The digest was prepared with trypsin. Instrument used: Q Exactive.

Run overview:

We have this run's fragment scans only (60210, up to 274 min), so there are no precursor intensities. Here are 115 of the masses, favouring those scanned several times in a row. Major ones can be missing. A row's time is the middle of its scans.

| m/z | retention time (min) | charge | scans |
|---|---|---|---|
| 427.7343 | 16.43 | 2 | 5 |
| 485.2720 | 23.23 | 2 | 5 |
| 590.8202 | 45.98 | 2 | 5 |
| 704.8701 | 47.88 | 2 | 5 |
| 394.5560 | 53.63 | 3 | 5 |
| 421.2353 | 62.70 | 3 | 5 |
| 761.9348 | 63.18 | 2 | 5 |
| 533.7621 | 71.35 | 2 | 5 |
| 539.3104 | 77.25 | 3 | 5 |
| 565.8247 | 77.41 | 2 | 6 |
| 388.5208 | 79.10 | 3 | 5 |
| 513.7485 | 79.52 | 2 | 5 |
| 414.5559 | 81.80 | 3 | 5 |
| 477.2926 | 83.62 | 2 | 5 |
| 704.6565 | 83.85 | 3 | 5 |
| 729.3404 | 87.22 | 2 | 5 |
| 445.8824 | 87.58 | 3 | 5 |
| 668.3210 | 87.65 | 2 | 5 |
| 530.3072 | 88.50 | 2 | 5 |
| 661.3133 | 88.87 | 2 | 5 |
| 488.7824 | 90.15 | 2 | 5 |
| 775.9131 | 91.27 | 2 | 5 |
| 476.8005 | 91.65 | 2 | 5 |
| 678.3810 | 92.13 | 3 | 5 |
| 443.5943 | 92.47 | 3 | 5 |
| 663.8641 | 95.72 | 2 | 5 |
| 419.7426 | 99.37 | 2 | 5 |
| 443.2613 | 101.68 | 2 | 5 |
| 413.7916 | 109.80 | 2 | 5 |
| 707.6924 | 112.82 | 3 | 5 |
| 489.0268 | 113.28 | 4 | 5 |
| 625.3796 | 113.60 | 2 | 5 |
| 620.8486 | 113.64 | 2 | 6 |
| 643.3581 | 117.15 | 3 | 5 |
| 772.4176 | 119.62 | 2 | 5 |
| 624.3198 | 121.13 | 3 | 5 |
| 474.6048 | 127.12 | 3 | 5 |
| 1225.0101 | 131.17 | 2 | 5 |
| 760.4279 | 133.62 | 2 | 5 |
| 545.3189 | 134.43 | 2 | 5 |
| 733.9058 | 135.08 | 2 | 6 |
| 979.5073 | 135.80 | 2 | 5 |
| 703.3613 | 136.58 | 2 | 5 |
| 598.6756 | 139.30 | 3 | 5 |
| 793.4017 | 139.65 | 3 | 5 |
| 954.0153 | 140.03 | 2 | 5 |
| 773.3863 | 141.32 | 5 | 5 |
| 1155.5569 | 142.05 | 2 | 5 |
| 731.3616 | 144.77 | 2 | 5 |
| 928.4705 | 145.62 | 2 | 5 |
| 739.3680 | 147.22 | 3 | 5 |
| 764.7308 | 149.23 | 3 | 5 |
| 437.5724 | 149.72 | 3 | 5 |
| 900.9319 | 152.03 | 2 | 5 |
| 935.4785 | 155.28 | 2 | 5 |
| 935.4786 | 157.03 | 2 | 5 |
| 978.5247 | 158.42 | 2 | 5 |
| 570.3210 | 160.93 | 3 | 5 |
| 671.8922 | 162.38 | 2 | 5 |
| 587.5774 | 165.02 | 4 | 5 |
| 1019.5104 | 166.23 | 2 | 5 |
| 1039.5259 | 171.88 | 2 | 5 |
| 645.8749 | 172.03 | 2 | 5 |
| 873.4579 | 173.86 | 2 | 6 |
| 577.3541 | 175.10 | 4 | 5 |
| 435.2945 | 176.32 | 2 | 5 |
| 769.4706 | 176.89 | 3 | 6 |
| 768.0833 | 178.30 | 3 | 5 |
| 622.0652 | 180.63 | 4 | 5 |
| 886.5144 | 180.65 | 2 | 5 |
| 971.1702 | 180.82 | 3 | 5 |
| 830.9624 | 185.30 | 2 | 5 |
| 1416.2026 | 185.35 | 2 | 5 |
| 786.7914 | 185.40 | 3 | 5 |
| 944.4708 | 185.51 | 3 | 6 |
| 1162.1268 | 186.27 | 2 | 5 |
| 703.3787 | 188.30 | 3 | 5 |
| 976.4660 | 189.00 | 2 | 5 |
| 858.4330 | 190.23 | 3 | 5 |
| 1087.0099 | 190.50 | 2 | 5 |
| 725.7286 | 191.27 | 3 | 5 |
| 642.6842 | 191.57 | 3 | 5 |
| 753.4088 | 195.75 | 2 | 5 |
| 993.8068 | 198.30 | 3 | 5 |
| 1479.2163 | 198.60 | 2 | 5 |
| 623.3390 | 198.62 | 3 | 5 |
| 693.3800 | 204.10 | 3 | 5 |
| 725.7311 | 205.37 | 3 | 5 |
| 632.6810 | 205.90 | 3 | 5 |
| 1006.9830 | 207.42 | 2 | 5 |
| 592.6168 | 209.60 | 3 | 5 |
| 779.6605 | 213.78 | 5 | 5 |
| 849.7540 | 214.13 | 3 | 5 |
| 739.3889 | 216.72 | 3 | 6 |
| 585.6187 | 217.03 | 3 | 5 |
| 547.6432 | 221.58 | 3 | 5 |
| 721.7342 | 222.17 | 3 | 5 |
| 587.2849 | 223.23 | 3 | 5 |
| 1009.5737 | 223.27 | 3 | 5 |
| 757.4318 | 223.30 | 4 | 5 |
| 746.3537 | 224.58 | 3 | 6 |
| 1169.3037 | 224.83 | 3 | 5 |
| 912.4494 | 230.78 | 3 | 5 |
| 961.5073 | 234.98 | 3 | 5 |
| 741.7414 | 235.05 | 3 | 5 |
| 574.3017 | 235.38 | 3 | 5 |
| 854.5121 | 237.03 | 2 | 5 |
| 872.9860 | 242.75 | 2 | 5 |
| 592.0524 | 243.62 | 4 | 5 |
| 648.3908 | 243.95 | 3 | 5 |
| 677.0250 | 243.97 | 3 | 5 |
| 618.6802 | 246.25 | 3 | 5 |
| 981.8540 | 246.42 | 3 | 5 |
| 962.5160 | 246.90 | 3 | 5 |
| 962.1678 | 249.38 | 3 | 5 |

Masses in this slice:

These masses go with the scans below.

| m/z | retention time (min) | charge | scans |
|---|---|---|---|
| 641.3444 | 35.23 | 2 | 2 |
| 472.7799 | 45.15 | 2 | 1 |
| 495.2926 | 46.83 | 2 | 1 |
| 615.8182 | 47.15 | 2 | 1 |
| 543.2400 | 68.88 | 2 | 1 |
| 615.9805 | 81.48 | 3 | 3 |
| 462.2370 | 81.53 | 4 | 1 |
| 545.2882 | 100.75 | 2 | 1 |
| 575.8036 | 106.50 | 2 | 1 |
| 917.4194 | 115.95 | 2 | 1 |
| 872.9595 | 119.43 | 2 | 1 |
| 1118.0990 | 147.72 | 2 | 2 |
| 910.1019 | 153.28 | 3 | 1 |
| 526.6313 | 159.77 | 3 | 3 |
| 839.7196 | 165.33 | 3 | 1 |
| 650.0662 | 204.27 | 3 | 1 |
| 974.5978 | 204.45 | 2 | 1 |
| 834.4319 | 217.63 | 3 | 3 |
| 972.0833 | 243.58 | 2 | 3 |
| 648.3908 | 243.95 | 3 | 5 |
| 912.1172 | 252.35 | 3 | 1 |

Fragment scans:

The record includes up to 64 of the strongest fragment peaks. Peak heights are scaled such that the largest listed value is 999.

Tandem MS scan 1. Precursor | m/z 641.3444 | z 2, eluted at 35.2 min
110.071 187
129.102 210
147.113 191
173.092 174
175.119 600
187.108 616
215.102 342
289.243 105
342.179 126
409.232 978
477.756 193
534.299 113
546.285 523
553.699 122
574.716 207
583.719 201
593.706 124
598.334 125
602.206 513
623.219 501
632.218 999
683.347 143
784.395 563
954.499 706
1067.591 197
Marked peaks:
175.119: y1 +R
409.232: y3 +PH
546.285: y4 +H
683.347: y5 +H
342.179: y5²⁺
784.395: y6 +T
954.499: y8 +GI
477.756: y8²⁺
1067.591: y9 +I
534.299: y9²⁺
215.102: b2 +DV
187.108: a2
110.071: Imm-H
Interpretation: DVIGITHHPHR (prob. 99%)

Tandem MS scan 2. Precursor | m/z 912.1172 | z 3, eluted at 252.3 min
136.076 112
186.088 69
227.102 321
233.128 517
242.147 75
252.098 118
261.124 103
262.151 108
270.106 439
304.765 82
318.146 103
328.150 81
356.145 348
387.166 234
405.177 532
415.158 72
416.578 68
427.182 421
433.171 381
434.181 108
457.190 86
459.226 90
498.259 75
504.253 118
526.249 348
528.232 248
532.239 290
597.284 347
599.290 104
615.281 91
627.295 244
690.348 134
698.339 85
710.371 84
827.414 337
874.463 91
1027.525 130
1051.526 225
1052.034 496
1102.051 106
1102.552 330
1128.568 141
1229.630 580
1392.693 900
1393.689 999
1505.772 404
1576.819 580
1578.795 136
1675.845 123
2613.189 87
Marked peaks:
262.151: y2 +SR
690.348: y5 +WLE
827.414: y6 +H
1027.525: y8 +TV
1128.568: y9 +T
1229.630: y10 +T
1392.693: y11 +Y
1505.772: y12 +I
1576.819: y13 +A
1051.526: y18²⁺
1102.051: y19²⁺ +T
270.106: b3 +DGP
433.171: b4 +Y
532.239: b5 +V
252.098: b3-H2O
415.158: b4-H2O
615.281: b6-H2O
405.177: a4
227.102: PE internal
233.128: PY-CO internal
261.124: PY internal
318.146: GPY internal
328.150: TPE internal
356.145: PEE internal
427.182: PEEA internal
457.190: TPEE internal
526.249: PEEAV internal
597.284: PEEAVA internal
136.076: Imm-Y
1052.034: y18²⁺ 13C
1393.689: y11 13C
Interpretation: DGPYVTPEEAVAIYTTTVHWLESR (prob. 99%)

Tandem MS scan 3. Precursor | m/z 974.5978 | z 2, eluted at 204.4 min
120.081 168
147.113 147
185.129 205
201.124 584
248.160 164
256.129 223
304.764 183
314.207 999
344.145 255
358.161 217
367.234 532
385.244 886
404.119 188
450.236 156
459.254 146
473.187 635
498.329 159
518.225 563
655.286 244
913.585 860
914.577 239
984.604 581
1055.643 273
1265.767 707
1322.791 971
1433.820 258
Marked peaks:
147.113: y1 +K
248.160: y2 +T
913.585: y8
984.604: y9 +A
1055.643: y10 +A
1265.767: y12 +PL
1322.791: y13 +G
201.124: b2 +SL
314.207: b3 +L
385.244: b4 +A
498.329: b5 +L
1433.820: y14-NH3
367.234: b4-H2O
185.129: LA internal
Interpretation: SLLALQGPLAAPTLQLLTK (prob. 99%)

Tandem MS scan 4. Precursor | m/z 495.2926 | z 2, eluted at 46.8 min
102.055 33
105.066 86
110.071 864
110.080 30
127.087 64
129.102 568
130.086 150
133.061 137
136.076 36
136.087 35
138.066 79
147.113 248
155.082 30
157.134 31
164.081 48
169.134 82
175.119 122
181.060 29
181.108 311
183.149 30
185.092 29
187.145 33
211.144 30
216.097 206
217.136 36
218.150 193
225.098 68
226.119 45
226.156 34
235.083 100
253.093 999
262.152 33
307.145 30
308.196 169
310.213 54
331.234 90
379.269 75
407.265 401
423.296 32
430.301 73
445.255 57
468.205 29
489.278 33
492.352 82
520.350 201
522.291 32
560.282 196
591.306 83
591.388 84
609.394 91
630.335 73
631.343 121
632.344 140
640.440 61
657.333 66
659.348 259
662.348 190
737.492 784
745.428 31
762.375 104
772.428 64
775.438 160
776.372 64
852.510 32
Marked peaks:
147.113: y1 +K
218.150: y2 +A
331.234: y3 +L
430.301: y4 +V
640.440: y6 +PI
737.492: y7 +P
852.510: y8 +D
253.093: b2 +HD
560.282: b5 +PPI
659.348: b6 +V
772.428: b7 +L
129.102: y1-H2O
130.086: y1-NH3
235.083: b2-H2O
225.098: a2
183.149: PI-CO internal
211.144: PI internal
308.196: PPI internal
310.213: PIV internal
407.265: PPIV internal
423.296: PIVL internal
520.350: PPIVL internal
591.388: PPIVLA internal
110.071: Imm-H
Interpretation: HDPPIVLAK (prob. 99%)

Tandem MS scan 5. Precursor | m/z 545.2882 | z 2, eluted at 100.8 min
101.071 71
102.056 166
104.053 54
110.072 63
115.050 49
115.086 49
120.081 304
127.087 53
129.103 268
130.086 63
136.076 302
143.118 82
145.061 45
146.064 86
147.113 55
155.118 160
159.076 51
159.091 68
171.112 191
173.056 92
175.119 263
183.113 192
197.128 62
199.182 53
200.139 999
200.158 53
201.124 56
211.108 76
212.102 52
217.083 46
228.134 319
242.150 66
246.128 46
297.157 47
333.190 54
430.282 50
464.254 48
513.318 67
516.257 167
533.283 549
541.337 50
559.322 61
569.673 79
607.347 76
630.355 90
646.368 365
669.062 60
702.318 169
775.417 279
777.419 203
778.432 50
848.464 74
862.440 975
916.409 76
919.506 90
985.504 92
Marked peaks:
175.119: y1 +R
533.283: y4 +PNF
646.368: y5 +I
775.417: y6 +E
862.440: y7 +S
228.134: b2 +NL
516.257: y4-NH3
211.108: b2-NH3
297.157: b3-H2O
200.139: a2
183.113: LS-H2O internal
201.124: LS internal
212.102: PN internal
217.083: SE internal
102.056: Imm-E
120.081: Imm-F
Interpretation: NLSEIPNFR (prob. 90%)

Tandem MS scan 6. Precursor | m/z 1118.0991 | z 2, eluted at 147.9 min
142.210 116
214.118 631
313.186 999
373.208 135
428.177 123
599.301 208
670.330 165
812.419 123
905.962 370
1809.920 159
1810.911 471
Marked peaks:
373.208: y3 +PEK
599.301: y5 +PE
670.330: y6 +A
812.419: y8 +AA
1809.920: y19
214.118: b2 +NV
313.186: b3 +V
428.177: PTGGD internal
Interpretation: NVVLPTGGDVSIASIAAAPEPEK (prob. 90%)

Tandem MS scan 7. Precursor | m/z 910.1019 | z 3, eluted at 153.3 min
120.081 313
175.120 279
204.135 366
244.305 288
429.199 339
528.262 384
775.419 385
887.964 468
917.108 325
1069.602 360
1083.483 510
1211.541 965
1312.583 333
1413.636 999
Marked peaks:
175.120: y1 +R
1083.483: y9
1211.541: y11 +GA
1312.583: y12 +T
1413.636: y13 +T
429.199: b4
528.262: b5 +V
120.081: Imm-F
Interpretation: VAEEVIFGQENVTTGASNDFMQVSR (prob. 90%)

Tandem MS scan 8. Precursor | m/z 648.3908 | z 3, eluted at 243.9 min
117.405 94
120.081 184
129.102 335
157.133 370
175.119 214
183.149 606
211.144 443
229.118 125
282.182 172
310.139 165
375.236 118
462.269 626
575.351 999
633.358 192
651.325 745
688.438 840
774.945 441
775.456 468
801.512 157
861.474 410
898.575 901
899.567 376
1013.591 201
Marked peaks:
175.119: y1 +R
375.236: y3 +SL
462.269: y4 +S
575.351: y5 +L
688.438: y6 +L
801.512: y7 +L
898.575: y8 +P
1013.591: y9 +D
774.945: y14²⁺
282.182: b3 +ALP
157.133: a2
183.149: LP-CO internal
211.144: LP internal
229.118: DL internal
310.139: PPD internal
633.358: PLPPDL internal
Interpretation: ALPLPPDLLDPLLLSSLR (prob. 99%)

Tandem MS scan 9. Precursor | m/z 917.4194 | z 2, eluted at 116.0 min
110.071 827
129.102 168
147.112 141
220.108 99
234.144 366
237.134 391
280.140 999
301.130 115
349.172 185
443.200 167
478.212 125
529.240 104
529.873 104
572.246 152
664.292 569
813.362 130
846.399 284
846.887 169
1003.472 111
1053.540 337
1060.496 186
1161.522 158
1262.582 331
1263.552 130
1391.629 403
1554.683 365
Marked peaks:
147.112: y1 +K
234.144: y2 +S
349.172: y3 +D
478.212: y4 +E
664.292: y5 +W
1003.472: y8 +PEI
1060.496: y9 +G
1161.522: y10 +T
1262.582: y11 +T
1391.629: y12 +E
1554.683: y13 +Y
280.140: b2 +(carb)-VH
443.200: b3 +Y
572.246: b4 +E
529.240: b9²⁺
129.102: y1-H2O
813.362: b7-H2O
301.130: HY internal
110.071: Imm-H
Interpretation: (carb)-VHYETTGPEIWEDSK (prob. 85%)

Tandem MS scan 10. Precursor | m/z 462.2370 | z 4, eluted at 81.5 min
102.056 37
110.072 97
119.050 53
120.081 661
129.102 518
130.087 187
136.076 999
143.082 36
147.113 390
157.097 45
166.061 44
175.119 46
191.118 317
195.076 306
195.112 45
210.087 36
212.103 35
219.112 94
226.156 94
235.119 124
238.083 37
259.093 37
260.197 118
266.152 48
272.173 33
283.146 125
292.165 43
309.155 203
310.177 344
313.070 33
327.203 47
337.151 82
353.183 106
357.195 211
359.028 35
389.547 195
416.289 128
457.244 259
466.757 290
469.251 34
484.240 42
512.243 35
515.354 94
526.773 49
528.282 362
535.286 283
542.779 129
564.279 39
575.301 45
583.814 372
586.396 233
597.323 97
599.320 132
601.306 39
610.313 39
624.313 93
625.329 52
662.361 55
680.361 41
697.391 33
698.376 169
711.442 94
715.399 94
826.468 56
Marked peaks:
147.113: y1 +K
310.177: y2 +Y
457.244: y3 +F
528.282: y4 +A
599.320: y5 +A
226.156: b2 +KP
484.240: b4 +EE
597.323: b5 +I
698.376: b6 +T
826.468: b7 +K
542.779: b9²⁺ +EE
624.313: b10²⁺ +Y
129.102: y1-H2O
130.087: y1-NH3
292.165: y2-H2O
680.361: b6-H2O
469.251: b8-H2O²⁺
327.203: a3
143.082: AA internal
191.118: AF-CO internal
219.112: AF internal
259.093: EE internal
102.056: Imm-E
120.081: Imm-F
136.076: Imm-Y
Interpretation: KPEEITKEEYAAFYK (prob. 99%)

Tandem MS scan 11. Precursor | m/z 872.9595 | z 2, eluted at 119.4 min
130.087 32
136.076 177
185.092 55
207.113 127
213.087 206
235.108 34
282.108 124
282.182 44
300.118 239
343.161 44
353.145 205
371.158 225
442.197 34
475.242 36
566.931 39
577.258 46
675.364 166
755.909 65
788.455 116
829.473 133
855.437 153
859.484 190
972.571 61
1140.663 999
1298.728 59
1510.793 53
Marked peaks:
675.364: y6
788.455: y7 +I
859.484: y8 +A
972.571: y9 +L
1140.663: y11 +PA
1298.728: y13 +SA
1510.793: y15 +PD
755.909: y15²⁺
235.108: b2 +YA
130.087: y1-NH3
207.113: a2
185.092: PD-CO internal
213.087: PD internal
282.108: PDS-H2O internal
282.182: PAL internal
300.118: PDS internal
371.158: APDS internal
136.076: Imm-Y
Interpretation: YAPDSAPALAINATIEK (prob. 90%)

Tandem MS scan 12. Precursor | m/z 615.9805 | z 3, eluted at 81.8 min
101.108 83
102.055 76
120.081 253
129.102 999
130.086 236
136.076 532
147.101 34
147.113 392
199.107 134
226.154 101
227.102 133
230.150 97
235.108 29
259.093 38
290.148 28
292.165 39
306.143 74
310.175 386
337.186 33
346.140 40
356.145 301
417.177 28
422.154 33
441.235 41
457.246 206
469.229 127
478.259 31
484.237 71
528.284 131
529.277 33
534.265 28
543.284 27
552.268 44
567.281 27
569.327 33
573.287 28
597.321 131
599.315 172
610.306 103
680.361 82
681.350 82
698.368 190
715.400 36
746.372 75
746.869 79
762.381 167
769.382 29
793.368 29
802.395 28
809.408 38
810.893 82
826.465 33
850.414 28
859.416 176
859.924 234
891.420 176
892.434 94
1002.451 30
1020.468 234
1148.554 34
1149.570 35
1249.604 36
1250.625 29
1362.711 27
The same neutral mass as scan 10, at another charge and at about the same time. Recurring here: that scan's b5, b6, b7, y1, y2, y3, y4 and y5.
Marked peaks:
147.113: y1 +K
310.175: y2 +Y
457.246: y3 +F
528.284: y4 +A
599.315: y5 +A
762.381: y6 +Y
891.420: y7 +E
1020.468: y8 +E
1148.554: y9 +K
1249.604: y10 +T
1362.711: y11 +I
746.372: y12²⁺ +E
810.893: y13²⁺ +E
859.416: y14²⁺ +P
226.154: b2 +KP
484.237: b4 +EE
597.321: b5 +I
698.368: b6 +T
826.465: b7 +K
478.259: b8²⁺ +E
850.414: b14²⁺
129.102: y1-H2O
130.086: y1-NH3
292.165: y2-H2O
1002.451: y8-H2O
802.395: y13-NH3²⁺
337.186: b3-H2O
680.361: b6-H2O
681.350: b6-NH3
534.265: b9-NH3²⁺
101.108: a1
569.327: a5
610.306: parent-NH3³⁺
199.107: PE-CO internal
227.102: PE internal
230.150: TK internal
235.108: YA internal
259.093: EE internal
290.148: AAF internal
306.143: YAA internal
356.145: PEE internal
422.154: EEY internal
469.229: PEEI internal
102.055: Imm-E
120.081: Imm-F
136.076: Imm-Y
746.869: y12²⁺ 13C
859.924: y14²⁺ 13C
Interpretation: KPEEITKEEYAAFYK (prob. 99%)

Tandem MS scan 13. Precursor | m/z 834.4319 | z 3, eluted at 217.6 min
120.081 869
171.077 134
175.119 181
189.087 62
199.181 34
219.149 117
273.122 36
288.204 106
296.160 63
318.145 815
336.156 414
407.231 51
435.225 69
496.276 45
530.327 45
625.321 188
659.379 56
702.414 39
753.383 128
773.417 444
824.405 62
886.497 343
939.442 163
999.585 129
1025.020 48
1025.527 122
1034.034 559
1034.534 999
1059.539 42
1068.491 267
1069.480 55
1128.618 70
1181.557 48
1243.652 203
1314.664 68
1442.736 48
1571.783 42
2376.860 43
Marked peaks:
175.119: y1 +R
288.204: y2 +L
530.327: y4 +EL
659.379: y5 +E
773.417: y6 +N
886.497: y7 +I
999.585: y8 +L
1128.618: y9 +E
1243.652: y10 +D
1442.736: y12 +QA
1571.783: y13 +E
1034.034: y18²⁺
189.087: b2 +ST
336.156: b3 +F
435.225: b4 +V
1059.539: b10
1025.020: y18-H2O²⁺
1025.527: y18-NH3²⁺
171.077: b2-H2O
318.145: b3-H2O
407.231: a4
296.160: PPT internal
496.276: PPTSL internal
625.321: PPTSLE internal
120.081: Imm-F
1034.534: y18²⁺ 13C
Interpretation: STFVPPTSLEQADELINEELLR (prob. 99%)

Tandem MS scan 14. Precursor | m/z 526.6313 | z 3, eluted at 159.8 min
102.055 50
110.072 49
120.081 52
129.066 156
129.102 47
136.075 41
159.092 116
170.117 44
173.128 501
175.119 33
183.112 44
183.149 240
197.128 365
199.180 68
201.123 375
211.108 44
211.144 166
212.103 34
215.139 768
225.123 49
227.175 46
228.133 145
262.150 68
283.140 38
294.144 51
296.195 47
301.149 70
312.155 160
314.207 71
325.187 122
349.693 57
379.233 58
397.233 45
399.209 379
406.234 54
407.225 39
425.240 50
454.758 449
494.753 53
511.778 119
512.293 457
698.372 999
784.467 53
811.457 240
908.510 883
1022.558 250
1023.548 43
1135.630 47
Marked peaks:
175.119: y1 +R
262.150: y2 +S
399.209: y3 +H
512.293: y4 +I
698.372: y5 +W
349.693: y5²⁺
811.457: y6 +L
406.234: y6²⁺
908.510: y7 +P
454.758: y7²⁺
1022.558: y8 +N
511.778: y8²⁺
1135.630: y9 +L
225.123: b2-H2O
312.155: b3-H2O
425.240: b4-H2O
102.055: a1
215.139: a2
173.128: IS-CO internal
183.112: IS-H2O internal
183.149: PL-CO internal
199.180: LL-CO internal
201.123: IS internal
211.144: PL internal
212.103: NP internal
227.175: LL internal
228.133: LN internal
296.195: ISL-H2O internal
314.207: ISL internal
325.187: LNP internal
110.072: Imm-H
159.092: Imm-W
Interpretation: EISLLNPLWIHSR (prob. 99%)

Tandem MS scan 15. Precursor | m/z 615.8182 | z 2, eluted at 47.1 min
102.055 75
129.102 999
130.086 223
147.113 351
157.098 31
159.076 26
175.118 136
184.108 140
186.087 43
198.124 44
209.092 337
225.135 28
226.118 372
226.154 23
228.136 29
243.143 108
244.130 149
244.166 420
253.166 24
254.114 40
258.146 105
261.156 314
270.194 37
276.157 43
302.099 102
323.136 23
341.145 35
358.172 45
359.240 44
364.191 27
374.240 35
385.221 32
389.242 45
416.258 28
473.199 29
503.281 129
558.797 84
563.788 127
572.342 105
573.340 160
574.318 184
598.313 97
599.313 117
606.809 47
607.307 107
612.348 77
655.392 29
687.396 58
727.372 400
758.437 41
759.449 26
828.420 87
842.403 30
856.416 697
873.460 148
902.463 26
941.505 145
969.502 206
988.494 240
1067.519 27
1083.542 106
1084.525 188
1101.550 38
Marked peaks:
147.113: y1 +K
276.157: y2 +E
389.242: y3 +L
503.281: y4 +N
574.318: y5 +A
687.396: y6 +I
758.437: y7 +A
873.460: y8 +D
988.494: y9 +D
558.797: y10²⁺ +K
243.143: b2 +NK
358.172: b3 +D
473.199: b4 +D
842.403: b8
1084.525: b10 +LE
129.102: y1-H2O
130.086: y1-NH3
258.146: y2-H2O
225.135: b2-H2O
226.118: b2-NH3
341.145: b3-NH3
606.809: parent-H2O²⁺
607.307: parent-NH3²⁺
302.099: DDA internal
102.055: Imm-E
Interpretation: NKDDAIANLEK (prob. 99%)

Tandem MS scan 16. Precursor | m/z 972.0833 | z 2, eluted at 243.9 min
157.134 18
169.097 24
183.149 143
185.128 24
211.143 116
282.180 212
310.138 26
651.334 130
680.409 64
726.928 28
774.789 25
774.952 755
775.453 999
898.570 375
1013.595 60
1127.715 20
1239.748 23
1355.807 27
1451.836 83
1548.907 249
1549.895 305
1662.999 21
Same neutral mass as scan 8, at another charge and at about the same time. The peaks in common include scan 8's b3, y8, y9 and y14²⁺.
Marked peaks:
898.570: y8
1013.595: y9 +D
1451.836: y13
1548.907: y14 +P
774.952: y14²⁺
185.128: b2 +AL
282.180: b3 +P
157.134: a2
183.149: LP-CO internal
211.143: LP internal
310.138: PPD internal
651.334: PPDLLD internal
775.453: y14²⁺ 13C
Interpretation: ALPLPPDLLDPLLLSSLR (prob. 90%)

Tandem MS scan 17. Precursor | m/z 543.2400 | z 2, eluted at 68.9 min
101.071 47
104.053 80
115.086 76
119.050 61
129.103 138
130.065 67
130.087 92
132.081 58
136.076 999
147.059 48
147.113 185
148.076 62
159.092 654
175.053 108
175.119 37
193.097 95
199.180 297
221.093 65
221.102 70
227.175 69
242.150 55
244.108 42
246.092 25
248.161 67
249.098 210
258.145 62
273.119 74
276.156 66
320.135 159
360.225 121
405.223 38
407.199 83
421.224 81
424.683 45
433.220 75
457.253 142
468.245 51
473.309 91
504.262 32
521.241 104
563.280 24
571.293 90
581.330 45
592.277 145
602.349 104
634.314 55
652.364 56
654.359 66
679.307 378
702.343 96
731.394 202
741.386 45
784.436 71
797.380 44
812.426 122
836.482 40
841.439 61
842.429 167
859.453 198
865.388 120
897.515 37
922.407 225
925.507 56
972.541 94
Marked peaks:
147.113: y1 +K
276.156: y2 +E
407.199: y3 +M
521.241: y4 +N
592.277: y5 +A
679.307: y6 +S
865.388: y7 +W
922.407: y8 +G
221.093: b2 +YG
129.103: y1-H2O
130.087: y1-NH3
258.145: y2-H2O
424.683: y7-NH3²⁺
193.097: a2
244.108: GW internal
246.092: NM internal
273.119: SAN internal
104.053: Imm-M
136.076: Imm-Y
159.092: Imm-W
Interpretation: YGWSANMEK (prob. 99%)
Likely co-fragmented peptide: ILQEEIGGVK (2+, m/z 543.31): b2 227.175, y4 360.225, y5 473.309, y6 602.349, y7 731.394, y8 859.453, y9 972.541

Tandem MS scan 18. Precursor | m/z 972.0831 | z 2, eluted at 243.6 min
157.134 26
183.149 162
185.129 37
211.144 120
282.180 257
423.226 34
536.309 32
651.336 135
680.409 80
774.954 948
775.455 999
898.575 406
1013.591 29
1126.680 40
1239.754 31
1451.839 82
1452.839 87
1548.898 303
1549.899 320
Same precursor as scan 16 and at about the same time. Recurring here: scan 16's b2, b3, y8, y9, y13, y14 and y14²⁺.
Marked peaks:
898.575: y8
1013.591: y9 +D
1126.680: y10 +L
1239.754: y11 +L
1451.839: y13 +PD
1548.898: y14 +P
774.954: y14²⁺
185.129: b2 +AL
282.180: b3 +P
157.134: a2
183.149: LP-CO internal
211.144: LP internal
423.226: LPPD internal
536.309: PPDLL internal
651.336: PPDLLD internal
775.455: y14²⁺ 13C
1452.839: y13 13C
1549.899: y14 13C
Interpretation: ALPLPPDLLDPLLLSSLR (prob. 90%)

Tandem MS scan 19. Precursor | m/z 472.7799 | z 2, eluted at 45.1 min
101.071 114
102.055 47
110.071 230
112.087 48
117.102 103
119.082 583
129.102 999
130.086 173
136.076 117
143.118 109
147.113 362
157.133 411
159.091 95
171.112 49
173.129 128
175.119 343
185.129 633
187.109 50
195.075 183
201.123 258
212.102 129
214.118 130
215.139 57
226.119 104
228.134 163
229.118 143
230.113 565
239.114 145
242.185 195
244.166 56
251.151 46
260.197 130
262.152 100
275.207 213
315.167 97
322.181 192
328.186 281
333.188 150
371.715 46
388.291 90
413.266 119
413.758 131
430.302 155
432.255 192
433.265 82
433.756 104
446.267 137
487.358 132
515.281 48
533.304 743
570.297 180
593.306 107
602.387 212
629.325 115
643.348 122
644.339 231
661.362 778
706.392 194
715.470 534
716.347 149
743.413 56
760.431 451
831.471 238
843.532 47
Marked peaks:
175.119: y1 +R
262.152: y2 +S
333.188: y3 +A
432.255: y4 +V
533.304: y5 +T
661.362: y6 +Q
760.431: y7 +V
831.471: y8 +A
185.129: b2 +LA
643.348: y6-H2O
644.339: y6-NH3
322.181: y6-H2O²⁺
371.715: y7-H2O²⁺
157.133: a2
101.071: Imm-Q
112.087: Imm-R-NH3
Interpretation: LAVQTVASR (prob. 99%)

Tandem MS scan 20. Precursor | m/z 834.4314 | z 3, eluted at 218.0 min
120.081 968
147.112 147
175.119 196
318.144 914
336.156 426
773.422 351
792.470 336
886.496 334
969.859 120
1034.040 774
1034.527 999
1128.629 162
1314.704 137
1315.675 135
Same precursor as scan 13 and at about the same time. The peaks in common include scan 13's b3, y1, y6, y7, y9 and y18²⁺.
Marked peaks:
175.119: y1 +R
773.422: y6
886.496: y7 +I
1128.629: y9 +EL
1314.704: y11 +AD
1034.040: y18²⁺
336.156: b3 +STF
318.144: b3-H2O
120.081: Imm-F
Interpretation: STFVPPTSLEQADELINEELLR (prob. 90%)

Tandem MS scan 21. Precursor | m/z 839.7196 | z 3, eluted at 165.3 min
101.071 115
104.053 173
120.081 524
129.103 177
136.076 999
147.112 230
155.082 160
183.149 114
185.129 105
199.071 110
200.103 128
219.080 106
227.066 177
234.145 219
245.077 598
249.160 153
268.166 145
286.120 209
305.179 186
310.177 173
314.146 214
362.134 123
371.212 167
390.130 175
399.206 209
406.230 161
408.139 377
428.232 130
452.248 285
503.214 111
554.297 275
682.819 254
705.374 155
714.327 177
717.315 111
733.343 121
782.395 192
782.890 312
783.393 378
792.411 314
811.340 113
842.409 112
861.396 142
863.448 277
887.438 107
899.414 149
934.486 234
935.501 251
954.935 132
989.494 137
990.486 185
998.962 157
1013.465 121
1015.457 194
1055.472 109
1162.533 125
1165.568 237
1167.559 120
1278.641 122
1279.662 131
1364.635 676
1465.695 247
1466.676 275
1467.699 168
Marked peaks:
147.112: y1 +K
310.177: y2 +Y
554.297: y4 +PF
714.327: y5 +C(cam)
861.396: y6 +F
989.494: y7 +K
1364.635: y10 +PYD
682.819: y10²⁺
1465.695: y11 +T
733.343: y11²⁺
899.414: y14²⁺ +NAF
998.962: y16²⁺ +AQ
245.077: b2 +ED
408.139: b3 +Y
129.103: y1-H2O
954.935: y15-NH3²⁺
227.066: b2-H2O
390.130: b3-H2O
503.214: b4-H2O
185.129: LA internal
200.103: AQ internal
314.146: AQN internal
811.340: PYDKFC(cam) internal
101.071: Imm-Q
120.081: Imm-F
136.076: Imm-Y
Interpretation: EDYLAQNAFTPYDKFC(cam)PFYK (prob. 99%)
Likely co-fragmented peptide: DMTWRPDLFSDSMAASGIETGTK (3+, m/z 839.39): y3 305.179, y4 406.230, y7 705.374, y8 792.411, y9 863.448, y10 934.486, b9 1162.533

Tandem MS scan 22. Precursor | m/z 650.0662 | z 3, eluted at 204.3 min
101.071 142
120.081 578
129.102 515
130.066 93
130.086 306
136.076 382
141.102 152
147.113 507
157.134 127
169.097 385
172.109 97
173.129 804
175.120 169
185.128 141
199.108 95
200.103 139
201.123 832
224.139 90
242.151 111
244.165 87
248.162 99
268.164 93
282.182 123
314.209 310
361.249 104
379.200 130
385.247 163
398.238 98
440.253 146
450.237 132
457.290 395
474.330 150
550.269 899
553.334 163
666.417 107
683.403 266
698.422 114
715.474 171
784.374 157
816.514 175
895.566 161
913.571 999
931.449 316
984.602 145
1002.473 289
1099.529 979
Same neutral mass as scan 3, at another charge and at about the same time. Recurring here: scan 3's b2, b3, b4, y1, y2, y8 and y9.
Marked peaks:
147.113: y1 +K
248.162: y2 +T
361.249: y3 +L
474.330: y4 +L
715.474: y6 +LQ
816.514: y7 +T
913.571: y8 +P
457.290: y8²⁺
984.602: y9 +A
201.123: b2 +SL
314.209: b3 +L
385.247: b4 +A
683.403: b7 +LQG
129.102: y1-H2O
130.086: y1-NH3
895.566: y8-H2O
173.129: a2
141.102: AP-CO internal
157.134: LA-CO internal
169.097: AP internal
185.128: LA internal
199.108: PT internal
242.151: LQ internal
268.164: GPL internal
282.182: PLA internal
440.253: PTLQ internal
553.334: PTLQL internal
666.417: PTLQLL internal
101.071: Imm-Q
Interpretation: SLLALQGPLAAPTLQLLTK (prob. 99%)

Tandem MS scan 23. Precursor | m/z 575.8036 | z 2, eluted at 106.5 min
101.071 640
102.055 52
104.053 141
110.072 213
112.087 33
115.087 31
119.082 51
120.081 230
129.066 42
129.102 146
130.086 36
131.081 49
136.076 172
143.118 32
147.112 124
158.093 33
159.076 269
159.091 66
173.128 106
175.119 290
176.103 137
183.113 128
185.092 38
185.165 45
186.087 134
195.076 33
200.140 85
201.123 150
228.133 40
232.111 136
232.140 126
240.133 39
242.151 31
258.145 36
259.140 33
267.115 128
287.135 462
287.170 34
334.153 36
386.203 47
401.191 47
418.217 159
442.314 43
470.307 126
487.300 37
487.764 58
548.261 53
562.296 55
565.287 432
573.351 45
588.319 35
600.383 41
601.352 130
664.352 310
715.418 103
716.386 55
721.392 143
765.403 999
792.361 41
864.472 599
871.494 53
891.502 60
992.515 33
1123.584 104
Marked peaks:
175.119: y1 +R
232.140: y2 +G
418.217: y3 +W
565.287: y4 +F
664.352: y5 +V
765.403: y6 +T
864.472: y7 +V
159.076: b2 +TG
287.135: b3 +Q
386.203: b4 +V
158.093: y1-NH3
401.191: y3-NH3
548.261: y4-NH3
487.764: y8-H2O²⁺
131.081: a2
259.140: a3
173.128: VT-CO internal
183.113: VT-H2O internal
186.087: GQ internal
200.140: QV-CO internal
201.123: VT internal
228.133: QV internal
334.153: FW internal
101.071: Imm-Q
112.087: Imm-R-NH3
120.081: Imm-F
159.091: Imm-W
Interpretation: TGQVTVFWGR (prob. 99%)

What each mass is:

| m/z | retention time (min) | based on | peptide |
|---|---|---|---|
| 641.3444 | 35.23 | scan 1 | DVIGITHHPHR |
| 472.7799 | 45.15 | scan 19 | LAVQTVASR |
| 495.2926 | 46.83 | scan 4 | HDPPIVLAK |
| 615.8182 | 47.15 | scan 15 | NKDDAIANLEK |
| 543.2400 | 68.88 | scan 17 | YGWSANMEK |
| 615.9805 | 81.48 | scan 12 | KPEEITKEEYAAFYK |
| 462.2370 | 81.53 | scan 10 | KPEEITKEEYAAFYK |
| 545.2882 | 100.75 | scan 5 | NLSEIPNFR |
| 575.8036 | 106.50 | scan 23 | TGQVTVFWGR |
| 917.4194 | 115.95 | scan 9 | (carb)-VHYETTGPEIWEDSK |
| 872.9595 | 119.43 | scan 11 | YAPDSAPALAINATIEK |
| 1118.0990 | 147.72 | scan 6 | NVVLPTGGDVSIASIAAAPEPEK |
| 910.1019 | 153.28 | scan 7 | VAEEVIFGQENVTTGASNDFMQVSR |
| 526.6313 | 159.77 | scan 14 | EISLLNPLWIHSR |
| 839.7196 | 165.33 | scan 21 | EDYLAQNAFTPYDKFC(cam)PFYK |
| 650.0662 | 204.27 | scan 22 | SLLALQGPLAAPTLQLLTK |
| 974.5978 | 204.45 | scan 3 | SLLALQGPLAAPTLQLLTK |
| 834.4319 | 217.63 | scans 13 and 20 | STFVPPTSLEQADELINEELLR |
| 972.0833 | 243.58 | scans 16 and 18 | ALPLPPDLLDPLLLSSLR |
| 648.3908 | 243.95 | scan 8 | ALPLPPDLLDPLLLSSLR |
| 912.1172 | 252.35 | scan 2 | DGPYVTPEEAVAIYTTTVHWLESR |